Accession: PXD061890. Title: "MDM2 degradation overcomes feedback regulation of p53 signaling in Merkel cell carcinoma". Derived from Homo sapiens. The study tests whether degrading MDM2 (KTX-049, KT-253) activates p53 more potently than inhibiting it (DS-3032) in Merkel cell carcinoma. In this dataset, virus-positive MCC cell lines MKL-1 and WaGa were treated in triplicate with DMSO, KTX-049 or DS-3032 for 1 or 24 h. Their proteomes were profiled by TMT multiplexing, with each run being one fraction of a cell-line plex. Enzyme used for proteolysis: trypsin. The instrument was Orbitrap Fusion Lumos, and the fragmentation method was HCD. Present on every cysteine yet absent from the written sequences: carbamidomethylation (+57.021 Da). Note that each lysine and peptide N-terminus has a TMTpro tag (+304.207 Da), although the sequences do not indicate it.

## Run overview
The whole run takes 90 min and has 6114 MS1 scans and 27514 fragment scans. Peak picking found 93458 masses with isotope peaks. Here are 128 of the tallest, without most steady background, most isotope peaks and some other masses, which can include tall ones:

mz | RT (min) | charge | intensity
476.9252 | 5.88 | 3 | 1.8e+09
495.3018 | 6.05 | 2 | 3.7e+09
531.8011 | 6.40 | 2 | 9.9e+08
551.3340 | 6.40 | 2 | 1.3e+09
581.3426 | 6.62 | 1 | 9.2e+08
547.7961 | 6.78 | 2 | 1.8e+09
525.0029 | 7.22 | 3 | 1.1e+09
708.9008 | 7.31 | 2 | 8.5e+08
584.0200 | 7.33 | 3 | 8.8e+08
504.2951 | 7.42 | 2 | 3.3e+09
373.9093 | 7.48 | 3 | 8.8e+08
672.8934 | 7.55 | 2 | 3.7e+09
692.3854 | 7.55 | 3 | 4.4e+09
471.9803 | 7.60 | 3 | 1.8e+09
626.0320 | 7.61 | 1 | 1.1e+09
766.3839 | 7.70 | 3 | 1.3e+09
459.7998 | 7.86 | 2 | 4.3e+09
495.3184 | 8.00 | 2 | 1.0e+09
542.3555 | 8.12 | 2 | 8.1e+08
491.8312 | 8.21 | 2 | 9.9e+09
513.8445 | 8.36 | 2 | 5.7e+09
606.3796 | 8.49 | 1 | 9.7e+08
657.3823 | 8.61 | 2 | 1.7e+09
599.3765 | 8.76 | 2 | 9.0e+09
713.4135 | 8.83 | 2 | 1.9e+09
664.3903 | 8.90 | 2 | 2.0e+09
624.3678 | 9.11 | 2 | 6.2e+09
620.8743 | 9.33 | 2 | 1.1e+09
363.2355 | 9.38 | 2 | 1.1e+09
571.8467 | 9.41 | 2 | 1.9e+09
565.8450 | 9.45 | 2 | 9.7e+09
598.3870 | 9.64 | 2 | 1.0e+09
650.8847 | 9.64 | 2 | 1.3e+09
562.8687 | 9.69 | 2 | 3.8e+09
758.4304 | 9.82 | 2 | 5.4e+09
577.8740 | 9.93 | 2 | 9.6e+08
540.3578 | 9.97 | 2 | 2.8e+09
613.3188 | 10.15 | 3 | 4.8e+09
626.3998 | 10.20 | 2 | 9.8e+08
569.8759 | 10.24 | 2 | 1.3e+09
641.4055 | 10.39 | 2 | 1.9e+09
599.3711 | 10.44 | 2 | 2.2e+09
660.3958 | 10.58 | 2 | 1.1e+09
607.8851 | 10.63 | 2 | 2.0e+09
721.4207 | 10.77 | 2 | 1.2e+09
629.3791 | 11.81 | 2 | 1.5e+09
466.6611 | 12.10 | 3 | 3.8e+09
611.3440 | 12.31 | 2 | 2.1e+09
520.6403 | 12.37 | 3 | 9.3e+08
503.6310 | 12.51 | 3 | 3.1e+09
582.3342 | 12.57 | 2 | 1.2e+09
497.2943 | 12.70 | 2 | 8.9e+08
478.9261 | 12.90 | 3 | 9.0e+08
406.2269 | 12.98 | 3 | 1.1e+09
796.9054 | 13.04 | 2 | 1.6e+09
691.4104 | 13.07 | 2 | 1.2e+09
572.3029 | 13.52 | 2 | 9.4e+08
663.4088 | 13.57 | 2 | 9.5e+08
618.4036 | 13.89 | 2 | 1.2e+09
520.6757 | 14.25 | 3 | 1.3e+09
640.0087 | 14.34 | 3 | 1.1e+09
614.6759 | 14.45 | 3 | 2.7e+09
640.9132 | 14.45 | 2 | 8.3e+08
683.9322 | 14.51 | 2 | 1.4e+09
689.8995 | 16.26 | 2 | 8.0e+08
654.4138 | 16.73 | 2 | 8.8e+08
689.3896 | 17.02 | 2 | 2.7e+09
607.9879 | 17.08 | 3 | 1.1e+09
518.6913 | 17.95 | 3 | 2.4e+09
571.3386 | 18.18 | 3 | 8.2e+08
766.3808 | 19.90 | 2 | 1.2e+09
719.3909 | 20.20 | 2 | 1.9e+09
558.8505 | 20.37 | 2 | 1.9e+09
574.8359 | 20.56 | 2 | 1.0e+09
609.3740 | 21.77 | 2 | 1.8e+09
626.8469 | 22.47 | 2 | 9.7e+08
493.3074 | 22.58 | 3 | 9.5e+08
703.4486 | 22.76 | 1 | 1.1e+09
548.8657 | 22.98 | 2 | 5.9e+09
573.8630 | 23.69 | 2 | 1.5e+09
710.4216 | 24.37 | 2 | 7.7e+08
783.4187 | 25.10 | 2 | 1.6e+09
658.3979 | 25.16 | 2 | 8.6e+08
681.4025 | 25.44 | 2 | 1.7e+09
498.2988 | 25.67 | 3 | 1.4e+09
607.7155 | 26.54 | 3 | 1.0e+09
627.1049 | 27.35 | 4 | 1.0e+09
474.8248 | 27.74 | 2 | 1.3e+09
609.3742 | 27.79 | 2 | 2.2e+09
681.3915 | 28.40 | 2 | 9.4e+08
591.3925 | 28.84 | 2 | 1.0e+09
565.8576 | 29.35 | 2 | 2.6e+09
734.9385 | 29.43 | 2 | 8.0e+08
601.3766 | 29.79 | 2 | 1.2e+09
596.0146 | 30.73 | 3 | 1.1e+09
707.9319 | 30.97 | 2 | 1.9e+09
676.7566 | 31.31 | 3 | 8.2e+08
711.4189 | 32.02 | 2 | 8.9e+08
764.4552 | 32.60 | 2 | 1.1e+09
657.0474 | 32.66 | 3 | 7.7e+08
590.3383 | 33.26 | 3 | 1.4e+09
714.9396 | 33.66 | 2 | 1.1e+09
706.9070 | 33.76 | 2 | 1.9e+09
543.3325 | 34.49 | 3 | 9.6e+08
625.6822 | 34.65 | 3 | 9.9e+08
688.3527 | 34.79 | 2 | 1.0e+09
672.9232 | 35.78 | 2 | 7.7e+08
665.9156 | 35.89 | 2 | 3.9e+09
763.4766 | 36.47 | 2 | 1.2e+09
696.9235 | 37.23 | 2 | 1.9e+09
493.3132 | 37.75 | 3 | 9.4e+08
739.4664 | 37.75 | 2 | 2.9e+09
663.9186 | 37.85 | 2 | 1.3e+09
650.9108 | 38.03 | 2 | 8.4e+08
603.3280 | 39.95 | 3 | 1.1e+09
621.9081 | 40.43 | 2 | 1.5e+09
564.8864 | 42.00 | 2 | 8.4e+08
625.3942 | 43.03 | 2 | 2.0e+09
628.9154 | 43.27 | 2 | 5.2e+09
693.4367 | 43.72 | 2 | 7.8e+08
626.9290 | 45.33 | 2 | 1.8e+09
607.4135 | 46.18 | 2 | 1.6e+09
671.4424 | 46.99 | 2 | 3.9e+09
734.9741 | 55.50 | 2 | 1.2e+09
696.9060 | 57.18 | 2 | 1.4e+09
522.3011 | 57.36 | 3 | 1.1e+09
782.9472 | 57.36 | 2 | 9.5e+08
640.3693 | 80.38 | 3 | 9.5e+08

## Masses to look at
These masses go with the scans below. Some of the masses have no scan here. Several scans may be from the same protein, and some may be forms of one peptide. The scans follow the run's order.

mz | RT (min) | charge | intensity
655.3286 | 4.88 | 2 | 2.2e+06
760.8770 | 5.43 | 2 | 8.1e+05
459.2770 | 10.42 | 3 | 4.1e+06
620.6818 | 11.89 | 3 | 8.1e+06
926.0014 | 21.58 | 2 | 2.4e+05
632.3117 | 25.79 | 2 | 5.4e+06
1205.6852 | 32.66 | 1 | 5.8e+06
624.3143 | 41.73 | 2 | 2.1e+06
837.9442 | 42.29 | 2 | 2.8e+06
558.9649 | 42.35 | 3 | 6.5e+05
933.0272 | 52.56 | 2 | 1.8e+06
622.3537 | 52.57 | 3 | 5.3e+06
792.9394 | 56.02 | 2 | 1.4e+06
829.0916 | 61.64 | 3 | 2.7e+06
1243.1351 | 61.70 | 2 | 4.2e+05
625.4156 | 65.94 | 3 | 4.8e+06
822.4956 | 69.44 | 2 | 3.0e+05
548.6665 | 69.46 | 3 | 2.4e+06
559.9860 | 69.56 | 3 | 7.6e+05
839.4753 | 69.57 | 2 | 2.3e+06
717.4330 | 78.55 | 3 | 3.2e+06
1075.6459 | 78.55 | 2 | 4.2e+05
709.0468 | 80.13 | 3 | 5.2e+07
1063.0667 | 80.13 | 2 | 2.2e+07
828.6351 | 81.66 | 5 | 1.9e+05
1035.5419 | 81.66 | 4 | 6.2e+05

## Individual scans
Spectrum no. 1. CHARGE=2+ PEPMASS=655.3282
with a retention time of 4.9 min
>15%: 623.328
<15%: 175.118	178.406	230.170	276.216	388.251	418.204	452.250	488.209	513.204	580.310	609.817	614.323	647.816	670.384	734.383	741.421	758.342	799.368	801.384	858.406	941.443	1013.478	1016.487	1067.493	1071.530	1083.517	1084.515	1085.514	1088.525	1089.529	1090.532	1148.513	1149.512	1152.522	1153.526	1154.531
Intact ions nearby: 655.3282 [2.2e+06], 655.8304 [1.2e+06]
Sequence: M(ox)GPGAASGGER, good, 85%
Source protein: Ras-related protein Rab-1B (RAB1B, Q9H0U4) (or a close relative)
Peak identities: y1 (175.12), y4 (418.20), b1 (452.25), y5-NH3 (488.21), prec-CH4SO(2+) (623.33), b5-CH4SO (670.38), b5 (734.38), b6-CH4SO (741.42), y9 (801.38), y10 (858.41)

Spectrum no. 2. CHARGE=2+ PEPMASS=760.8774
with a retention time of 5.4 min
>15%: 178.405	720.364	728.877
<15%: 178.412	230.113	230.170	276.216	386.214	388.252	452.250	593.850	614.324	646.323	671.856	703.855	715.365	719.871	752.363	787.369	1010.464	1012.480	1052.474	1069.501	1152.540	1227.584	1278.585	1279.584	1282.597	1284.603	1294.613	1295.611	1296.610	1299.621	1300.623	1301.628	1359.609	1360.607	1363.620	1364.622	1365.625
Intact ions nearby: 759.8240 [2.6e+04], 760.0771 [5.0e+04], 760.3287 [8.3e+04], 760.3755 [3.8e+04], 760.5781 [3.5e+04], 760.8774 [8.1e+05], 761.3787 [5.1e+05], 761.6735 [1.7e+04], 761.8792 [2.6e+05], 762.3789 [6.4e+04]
Against scan 1, this peptide measures about 211.10 Da heavier. The peaks in common include that scan's b1. Shifted by that mass: that scan's y1 to 386.21 (y3 here), y9 to 1012.48 (y11 here), y10 to 1069.50 (y12 here).
Sequence: M(ox)GPGAASGGERPN, fair, 80%
Source protein: Ras-related protein Rab-1B (RAB1B, Q9H0U4) (or a close relative), if the peptide is right
Peak identities: y2 (230.11), y3 (386.21), b1 (452.25), b11(2+) (646.32), prec-CH4SO(2+) (728.88), prec-NH3(2+) (752.36), y8 (787.37), y11 (1012.48), y12-NH3 (1052.47), y12 (1069.50)

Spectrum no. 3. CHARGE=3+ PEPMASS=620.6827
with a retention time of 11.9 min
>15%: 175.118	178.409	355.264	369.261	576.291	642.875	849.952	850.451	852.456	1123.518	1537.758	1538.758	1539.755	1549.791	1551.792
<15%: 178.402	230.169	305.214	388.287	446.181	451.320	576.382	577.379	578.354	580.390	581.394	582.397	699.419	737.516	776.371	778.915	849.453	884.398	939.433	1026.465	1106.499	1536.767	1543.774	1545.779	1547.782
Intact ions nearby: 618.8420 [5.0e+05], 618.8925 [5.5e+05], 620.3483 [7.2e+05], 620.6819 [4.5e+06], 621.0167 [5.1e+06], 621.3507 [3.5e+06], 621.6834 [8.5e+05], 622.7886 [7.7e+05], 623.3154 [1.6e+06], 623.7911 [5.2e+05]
Sequence: KPSYAEICQR, firm, 99%
Source protein: La-related protein 4B (LARP4B, Q92615)
Peak identities: y1 (175.12), whole tag (305.21), b1(2+) (369.26), y3-NH3 (446.18), y4 (576.29), b5(2+) (578.35), b6(2+) (642.88), b7(2+) (699.42), b1 (737.52), y6 (776.37), y7 (939.43), y8 (1026.47), y9-NH3 (1106.50), y9 (1123.52)

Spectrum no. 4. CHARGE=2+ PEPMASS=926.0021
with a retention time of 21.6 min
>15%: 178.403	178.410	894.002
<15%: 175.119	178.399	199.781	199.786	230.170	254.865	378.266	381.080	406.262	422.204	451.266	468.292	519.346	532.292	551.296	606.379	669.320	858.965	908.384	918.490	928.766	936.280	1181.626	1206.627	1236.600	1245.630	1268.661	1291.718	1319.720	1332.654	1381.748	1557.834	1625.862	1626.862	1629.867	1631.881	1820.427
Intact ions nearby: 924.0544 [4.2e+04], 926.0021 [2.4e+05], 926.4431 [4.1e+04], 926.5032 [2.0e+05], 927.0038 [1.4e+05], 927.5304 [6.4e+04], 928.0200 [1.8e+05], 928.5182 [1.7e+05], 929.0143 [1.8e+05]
Sequence: TISPSTSNNIPLM(ox)R, good, 90%
Source protein: Serine/threonine-protein kinase D3 (PRKD3, O94806) (or a close relative)
Peak identities: y1 (175.12), a1 (378.27), b1 (406.26), y4-CH4SO (468.29), b2 (519.35), y4 (532.29), b3 (606.38), prec-CH4SO(2+) (894.00), y11-CH4SO (1181.63), b9 (1206.63), y11 (1245.63), y12-CH4SO (1268.66), a10 (1291.72), b10 (1319.72), y12 (1332.65), y13-CH4SO (1381.75)

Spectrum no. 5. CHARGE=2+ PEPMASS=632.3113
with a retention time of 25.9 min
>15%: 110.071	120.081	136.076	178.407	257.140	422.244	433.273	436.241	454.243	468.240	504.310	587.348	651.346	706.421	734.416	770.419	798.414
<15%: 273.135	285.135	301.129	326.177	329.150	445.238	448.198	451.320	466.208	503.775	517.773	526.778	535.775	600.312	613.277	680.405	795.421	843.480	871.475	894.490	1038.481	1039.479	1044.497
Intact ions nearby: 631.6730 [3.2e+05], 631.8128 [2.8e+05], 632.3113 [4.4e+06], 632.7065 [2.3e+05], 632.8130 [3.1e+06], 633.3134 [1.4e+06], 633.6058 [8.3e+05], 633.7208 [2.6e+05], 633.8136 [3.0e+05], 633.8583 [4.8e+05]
Sequence: QAM(ox)FHYF, firm, 98%
Source protein: N-acetyl-D-glucosamine kinase (NAGK, Q9UJ70)
Peak identities: imm(H) (110.07), imm(F) (120.08), imm(Y) (136.08), internal-FH-CO (257.14), internal-HY-CO (273.14), internal-FH (285.14), internal-HY (301.13), y2 (329.15), b1 (433.27), y3-H2O (448.20), y3 (466.21), b5(2+) (468.24), b2 (504.31), b3-CH4SO (587.35), prec-CH4SO(2+) (600.31), y4 (613.28), b3 (651.35), b4-CH4SO (734.42), a4 (770.42), b4 (798.41), b5-CH4SO (871.48)

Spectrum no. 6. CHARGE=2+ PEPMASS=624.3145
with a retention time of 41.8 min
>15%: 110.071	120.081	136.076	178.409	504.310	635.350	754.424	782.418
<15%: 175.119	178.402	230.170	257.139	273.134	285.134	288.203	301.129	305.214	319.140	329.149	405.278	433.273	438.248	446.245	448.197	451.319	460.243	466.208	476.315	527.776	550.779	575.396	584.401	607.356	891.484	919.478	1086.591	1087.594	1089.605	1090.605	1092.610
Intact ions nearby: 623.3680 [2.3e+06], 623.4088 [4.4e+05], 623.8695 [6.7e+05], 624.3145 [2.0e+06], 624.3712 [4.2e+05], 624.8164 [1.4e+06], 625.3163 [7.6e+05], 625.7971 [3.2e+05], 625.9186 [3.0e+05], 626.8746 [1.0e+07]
Against scan 5, this peptide measures about 15.99 Da lighter. Recurring here: that scan's b1, b2, y2 and y3. Shifted by that mass, divided by the ion's charge: that scan's b3 to 635.35, b4 to 782.42, b5(2+) to 460.24.
Sequence: QAMFHYF, good, 90%
Source protein: N-acetyl-D-glucosamine kinase (NAGK, Q9UJ70)
Peak identities: imm(H) (110.07), imm(F) (120.08), imm(Y) (136.08), internal-FH-CO (257.14), internal-HY-CO (273.13), internal-FH (285.13), internal-HY (301.13), whole tag (305.21), y2 (329.15), a1 (405.28), b1 (433.27), y3-H2O (448.20), b5(2+) (460.24), y3 (466.21), a2 (476.32), b2 (504.31), a3 (607.36), b3 (635.35), a4 (754.42), b4 (782.42), a5 (891.48), b5 (919.48)

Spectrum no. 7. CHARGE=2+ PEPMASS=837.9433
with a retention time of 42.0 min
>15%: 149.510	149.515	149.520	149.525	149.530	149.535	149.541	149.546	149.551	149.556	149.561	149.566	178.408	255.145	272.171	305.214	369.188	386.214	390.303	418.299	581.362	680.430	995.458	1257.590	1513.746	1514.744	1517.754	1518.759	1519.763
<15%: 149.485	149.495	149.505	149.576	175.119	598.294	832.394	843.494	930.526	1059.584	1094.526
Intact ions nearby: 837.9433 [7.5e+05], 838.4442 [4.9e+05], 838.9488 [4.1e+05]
Sequence: IYVYSFPDNPR, firm, 99%
Source protein: WD repeat domain phosphoinositide-interacting protein 4 (WDR45, Q9Y484)
Peak identities: y1 (175.12), y2-NH3 (255.15), y2 (272.17), whole tag (305.21), y3-NH3 (369.19), y3 (386.21), a1 (390.30), b1 (418.30), b2 (581.36), y5 (598.29), b3 (680.43), y7 (832.39), b4 (843.49), b5 (930.53), y8 (995.46), b6-H2O (1059.58), y9 (1094.53), y10 (1257.59)

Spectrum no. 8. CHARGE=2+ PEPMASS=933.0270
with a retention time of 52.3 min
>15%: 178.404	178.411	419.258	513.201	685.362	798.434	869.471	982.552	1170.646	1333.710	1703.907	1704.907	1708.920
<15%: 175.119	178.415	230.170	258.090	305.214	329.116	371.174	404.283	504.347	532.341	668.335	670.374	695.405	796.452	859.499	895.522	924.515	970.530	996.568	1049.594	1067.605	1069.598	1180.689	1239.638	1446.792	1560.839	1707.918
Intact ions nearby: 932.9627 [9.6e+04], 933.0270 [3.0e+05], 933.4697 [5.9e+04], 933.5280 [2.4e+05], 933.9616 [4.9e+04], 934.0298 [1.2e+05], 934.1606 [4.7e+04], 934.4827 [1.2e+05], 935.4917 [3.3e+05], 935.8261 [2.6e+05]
Sequence: NIYTVTALPIGNER, firm, 99%
Source protein: Protein argonaute-1 (AGO1, Q9UL18)
Peak identities: y1 (175.12), whole tag (305.21), b1 (419.26), a2 (504.35), b2 (532.34), y6-NH3 (668.34), y6 (685.36), b3 (695.41), b4 (796.45), b5 (895.52), prec-NH3(2+) (924.52), y9 (970.53), b6 (996.57), b7-H2O (1049.59), b7 (1067.61), y10 (1069.60), y11 (1170.65), b8 (1180.69), y12 (1333.71), y13 (1446.79)

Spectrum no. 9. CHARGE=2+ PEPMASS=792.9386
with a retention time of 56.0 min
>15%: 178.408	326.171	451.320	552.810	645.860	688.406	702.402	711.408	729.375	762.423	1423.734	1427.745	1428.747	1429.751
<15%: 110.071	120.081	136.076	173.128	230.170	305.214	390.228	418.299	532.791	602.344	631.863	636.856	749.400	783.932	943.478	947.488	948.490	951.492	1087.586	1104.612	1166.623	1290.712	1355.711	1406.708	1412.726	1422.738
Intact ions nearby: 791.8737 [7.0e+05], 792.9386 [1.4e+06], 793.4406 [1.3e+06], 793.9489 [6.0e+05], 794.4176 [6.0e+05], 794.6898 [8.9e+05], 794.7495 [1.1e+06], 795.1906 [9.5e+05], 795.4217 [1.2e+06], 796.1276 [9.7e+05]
Sequence: NGFRPLDVSLY, firm, 99%
Source protein: La-related protein 4B (LARP4B, Q92615)
Peak identities: imm(F) (120.08), imm(Y) (136.08), whole tag (305.21), internal-PLD (326.17), b7(2+) (552.81), b8(2+) (602.34), b9-H2O(2+) (636.86), b9(2+) (645.86), b10(2+) (702.40), b4-NH3 (762.42), prec-H2O(2+) (783.93), b7-NH3 (1087.59), b7 (1104.61), y10 (1166.62), b9 (1290.71)

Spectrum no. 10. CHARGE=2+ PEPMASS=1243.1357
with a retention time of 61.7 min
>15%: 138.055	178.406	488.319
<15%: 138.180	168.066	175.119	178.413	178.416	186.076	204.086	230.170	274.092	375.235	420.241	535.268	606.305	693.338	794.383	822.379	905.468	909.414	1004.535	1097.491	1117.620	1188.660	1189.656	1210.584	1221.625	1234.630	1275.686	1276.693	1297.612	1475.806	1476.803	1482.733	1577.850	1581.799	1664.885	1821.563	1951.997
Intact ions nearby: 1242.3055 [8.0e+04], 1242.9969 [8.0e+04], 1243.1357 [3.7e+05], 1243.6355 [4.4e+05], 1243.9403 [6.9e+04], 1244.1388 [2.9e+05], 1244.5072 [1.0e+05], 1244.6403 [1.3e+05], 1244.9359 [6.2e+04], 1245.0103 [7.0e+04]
Sequence: DDASESTSLSALVTNSDLSLR, firm, 99%
Source protein: FGFR1 oncogene partner 2 (FGFR1OP2, Q9NVK5)
Peak identities: y1 (175.12), y3 (375.24), b1 (420.24), y4 (488.32), b2 (535.27), b3 (606.31), b4 (693.34), a5 (794.38), b5 (822.38), y8 (905.47), b6 (909.41), y9 (1004.54), b8 (1097.49), y10 (1117.62), y11 (1188.66), b9 (1210.58), prec-NH3(2+) (1234.63), y12 (1275.69), b10 (1297.61), y14 (1475.81), y14 isotope (1476.80)

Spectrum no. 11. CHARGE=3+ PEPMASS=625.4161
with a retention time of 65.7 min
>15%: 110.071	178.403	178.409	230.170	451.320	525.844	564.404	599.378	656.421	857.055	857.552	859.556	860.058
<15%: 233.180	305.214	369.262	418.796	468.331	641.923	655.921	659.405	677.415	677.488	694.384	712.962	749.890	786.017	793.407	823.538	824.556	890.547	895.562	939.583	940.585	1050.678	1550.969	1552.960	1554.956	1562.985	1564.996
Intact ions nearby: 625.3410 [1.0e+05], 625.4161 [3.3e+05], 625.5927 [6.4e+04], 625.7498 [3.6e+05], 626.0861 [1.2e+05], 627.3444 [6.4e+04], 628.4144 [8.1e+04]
Sequence: KVVDFLLK, firm, 99%
Source protein: Lysophosphatidylcholine acyltransferase 1 (LPCAT1, Q8NF37)
Peak identities: whole tag (305.21), b1(2+) (369.26), b2(2+) (418.80), y1 (451.32), b3(2+) (468.33), b4(2+) (525.84), y2 (564.40), b5(2+) (599.38), b6(2+) (655.92), b6(2+) isotope (656.42), y3 (677.49), y4 (824.56), y5 (939.58), y5 isotope (940.59), b4 (1050.68)

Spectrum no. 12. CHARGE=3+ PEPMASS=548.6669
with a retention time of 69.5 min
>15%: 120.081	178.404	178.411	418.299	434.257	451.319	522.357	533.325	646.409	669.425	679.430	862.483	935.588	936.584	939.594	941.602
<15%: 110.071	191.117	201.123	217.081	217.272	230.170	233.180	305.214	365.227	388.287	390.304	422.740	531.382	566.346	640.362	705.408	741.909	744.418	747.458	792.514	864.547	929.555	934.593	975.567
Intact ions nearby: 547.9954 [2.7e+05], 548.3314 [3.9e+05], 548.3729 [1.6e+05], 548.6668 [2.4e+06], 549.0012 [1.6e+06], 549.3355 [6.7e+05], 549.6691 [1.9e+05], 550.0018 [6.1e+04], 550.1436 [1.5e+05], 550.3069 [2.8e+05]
Sequence: EVLTDIFAK, firm, 99%
Source protein: Mediator of RNA polymerase II transcription subunit 24 (MED24, O75448)
Peak identities: imm(F) (120.08), internal-TD (217.08), whole tag (305.21), b1 (434.26), y1 (451.32), y2 (522.36), b2 (533.33), b3 (646.41), y3 (669.43), b4 (747.46), b5 (862.48), b6 (975.57)

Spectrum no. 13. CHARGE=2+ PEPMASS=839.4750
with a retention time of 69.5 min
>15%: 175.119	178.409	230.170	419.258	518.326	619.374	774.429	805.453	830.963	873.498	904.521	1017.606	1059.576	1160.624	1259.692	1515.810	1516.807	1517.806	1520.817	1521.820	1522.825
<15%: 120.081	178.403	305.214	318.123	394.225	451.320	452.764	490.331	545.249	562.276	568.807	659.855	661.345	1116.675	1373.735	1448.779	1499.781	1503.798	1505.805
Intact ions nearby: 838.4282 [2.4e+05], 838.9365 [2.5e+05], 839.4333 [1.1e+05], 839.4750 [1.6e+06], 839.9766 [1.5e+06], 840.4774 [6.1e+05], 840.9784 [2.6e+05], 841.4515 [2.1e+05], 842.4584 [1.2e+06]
Sequence: NVTWVIVNLCR, firm, 99%
Source protein: Importin subunit alpha-4 (KPNA3, O00505)
Peak identities: y1 (175.12), whole tag (305.21), y2-NH3 (318.12), b1 (419.26), a2 (490.33), b2 (518.33), y4-NH3 (545.25), y4 (562.28), b3 (619.37), y5 (661.35), y6 (774.43), b4 (805.45), prec-NH3(2+) (830.96), y7 (873.50), b5 (904.52), b6 (1017.61), y8 (1059.58), b7 (1116.68), y9 (1160.62), y10 (1259.69)

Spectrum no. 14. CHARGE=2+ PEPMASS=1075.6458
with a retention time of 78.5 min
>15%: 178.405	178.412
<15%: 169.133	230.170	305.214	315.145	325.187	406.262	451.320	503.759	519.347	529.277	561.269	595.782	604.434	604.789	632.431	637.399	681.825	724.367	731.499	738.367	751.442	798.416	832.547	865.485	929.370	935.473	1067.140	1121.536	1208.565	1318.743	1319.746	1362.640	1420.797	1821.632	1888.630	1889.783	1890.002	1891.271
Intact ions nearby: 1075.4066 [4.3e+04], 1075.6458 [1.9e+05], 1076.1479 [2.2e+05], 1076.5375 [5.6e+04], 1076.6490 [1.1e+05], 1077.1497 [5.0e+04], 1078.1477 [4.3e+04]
Sequence: TLIVTPGSLVNNWK, firm, 99%
Source protein: DNA repair and recombination protein RAD54B (RAD54B, Q9Y620)
Peak identities: whole tag (305.21), b1 (406.26), y1 (451.32), b2 (519.35), a3 (604.43), b3 (632.43), y2 (637.40), b4 (731.50), y3 (751.44), b5 (832.55), y4 (865.49), prec-NH3(2+) (1067.14), y9 (1318.74)

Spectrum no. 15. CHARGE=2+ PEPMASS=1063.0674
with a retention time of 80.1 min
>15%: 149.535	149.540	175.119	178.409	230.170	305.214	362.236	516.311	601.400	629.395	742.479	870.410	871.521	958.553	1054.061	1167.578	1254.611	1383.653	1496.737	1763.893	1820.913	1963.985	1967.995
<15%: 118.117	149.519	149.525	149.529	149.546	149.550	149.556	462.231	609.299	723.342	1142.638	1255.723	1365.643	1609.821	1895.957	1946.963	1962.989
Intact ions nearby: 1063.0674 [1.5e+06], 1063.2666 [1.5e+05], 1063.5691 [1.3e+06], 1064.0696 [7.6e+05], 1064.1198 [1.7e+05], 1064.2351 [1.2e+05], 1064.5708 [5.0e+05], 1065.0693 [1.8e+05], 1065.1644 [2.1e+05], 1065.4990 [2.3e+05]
Sequence: GPGLLESPSIFNFTADR, firm, 99%
Source protein: La-related protein 4B (LARP4B, Q92615)
Peak identities: y1 (175.12), whole tag (305.21), b1 (362.24), y4 (462.23), b3 (516.31), a4 (601.40), y5 (609.30), b4 (629.40), y6 (723.34), b5 (742.48), y7 (870.41), b6 (871.52), b7 (958.55), prec-H2O(2+) (1054.06), b9 (1142.64), y10 (1167.58), y11 (1254.61), b10 (1255.72), y12-H2O (1365.64), y12 (1383.65), y13 (1496.74), y14 (1609.82), y16 (1763.89)

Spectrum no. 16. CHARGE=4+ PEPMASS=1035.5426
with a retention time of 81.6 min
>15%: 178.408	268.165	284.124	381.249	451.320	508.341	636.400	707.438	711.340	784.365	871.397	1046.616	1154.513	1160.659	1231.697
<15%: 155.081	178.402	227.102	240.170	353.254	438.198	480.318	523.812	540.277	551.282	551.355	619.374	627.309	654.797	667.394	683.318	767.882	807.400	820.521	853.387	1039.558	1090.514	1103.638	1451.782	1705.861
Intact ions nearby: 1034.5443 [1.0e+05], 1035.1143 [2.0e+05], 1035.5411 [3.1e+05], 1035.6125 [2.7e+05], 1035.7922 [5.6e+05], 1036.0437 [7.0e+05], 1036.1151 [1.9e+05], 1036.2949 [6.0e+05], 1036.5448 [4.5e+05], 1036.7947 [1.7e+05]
Sequence: CM(ox)ATSPGEPGLLVAPVSQQSPFLGYAGGPELAQGK, good, 90%
Source protein: Long-chain fatty acid transport protein 3 (SLC27A3, Q5K4L6)
Peak identities: internal-PG (155.08), internal-EP (227.10), internal-PGL (268.17), internal-PGE (284.12), internal-PGLL (381.25), internal-PGEPG (438.20), y1 (451.32), internal-PGLLV (480.32), y2 (508.34), y7(2+) (523.81), internal-PVSQQ (540.28), internal-PGEPGL (551.28), internal-PGLLVA (551.36), y3-NH3 (619.37), internal-PVSQQS (627.31), y3 (636.40), b3 (683.32), y4 (707.44), b4 (784.37), b5-CH4SO (807.40), y5 (820.52), b5-H2O (853.39), b5 (871.40), y7 (1046.62), b8-CH4SO (1090.51), y8 (1103.64), b8 (1154.51), y9 (1160.66), y10 (1231.70), y12 (1451.78)

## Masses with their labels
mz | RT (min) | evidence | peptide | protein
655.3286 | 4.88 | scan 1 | M(ox)GPGAASGGER | RAB1B (or a close relative)
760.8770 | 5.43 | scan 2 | M(ox)GPGAASGGERPN (uncertain) | RAB1B (or a close relative), if the peptide is right
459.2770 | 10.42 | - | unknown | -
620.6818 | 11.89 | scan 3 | KPSYAEICQR | LARP4B
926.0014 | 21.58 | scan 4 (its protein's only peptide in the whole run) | TISPSTSNNIPLM(ox)R | PRKD3 (or a close relative) (rests on one peptide)
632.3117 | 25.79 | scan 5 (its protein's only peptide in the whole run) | QAM(ox)FHYF | NAGK (rests on one peptide)
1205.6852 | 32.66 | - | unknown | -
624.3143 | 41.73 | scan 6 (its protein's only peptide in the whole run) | QAMFHYF | NAGK (rests on one peptide)
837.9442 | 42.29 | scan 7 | IYVYSFPDNPR | WDR45
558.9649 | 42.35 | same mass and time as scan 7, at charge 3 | IYVYSFPDNPR | WDR45
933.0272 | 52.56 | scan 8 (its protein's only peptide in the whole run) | NIYTVTALPIGNER | AGO1 (rests on one peptide)
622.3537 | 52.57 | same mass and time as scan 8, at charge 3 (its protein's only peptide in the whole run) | NIYTVTALPIGNER | AGO1 (rests on one peptide)
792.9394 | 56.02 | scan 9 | NGFRPLDVSLY | LARP4B
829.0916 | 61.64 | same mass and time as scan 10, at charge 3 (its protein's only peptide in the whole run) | DDASESTSLSALVTNSDLSLR | FGFR1OP2 (rests on one peptide)
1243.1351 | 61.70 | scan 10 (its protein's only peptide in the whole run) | DDASESTSLSALVTNSDLSLR | FGFR1OP2 (rests on one peptide)
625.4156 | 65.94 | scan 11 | KVVDFLLK | LPCAT1
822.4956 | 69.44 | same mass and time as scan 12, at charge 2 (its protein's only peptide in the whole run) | EVLTDIFAK | MED24 (rests on one peptide)
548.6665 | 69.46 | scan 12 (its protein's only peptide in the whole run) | EVLTDIFAK | MED24 (rests on one peptide)
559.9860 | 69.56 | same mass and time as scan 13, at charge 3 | NVTWVIVNLCR | KPNA3
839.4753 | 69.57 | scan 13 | NVTWVIVNLCR | KPNA3
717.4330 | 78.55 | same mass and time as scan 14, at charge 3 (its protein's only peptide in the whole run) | TLIVTPGSLVNNWK | RAD54B (rests on one peptide)
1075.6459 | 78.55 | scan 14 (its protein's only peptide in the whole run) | TLIVTPGSLVNNWK | RAD54B (rests on one peptide)
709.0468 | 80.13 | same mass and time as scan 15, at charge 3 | GPGLLESPSIFNFTADR | LARP4B
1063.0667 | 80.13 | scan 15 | GPGLLESPSIFNFTADR | LARP4B
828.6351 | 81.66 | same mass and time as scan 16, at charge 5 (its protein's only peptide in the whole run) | CM(ox)ATSPGEPGLLVAPVSQQSPFLGYAGGPELAQGK | SLC27A3 (rests on one peptide)
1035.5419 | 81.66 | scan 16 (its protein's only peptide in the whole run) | CM(ox)ATSPGEPGLLVAPVSQQSPFLGYAGGPELAQGK | SLC27A3 (rests on one peptide)

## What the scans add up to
- Scans 3, 9 and 15: 3 peptides of La-related protein 4B (LARP4B, Q92615). These scans cover residues 322-332, 428-444 and 647-656 of its 738 residues.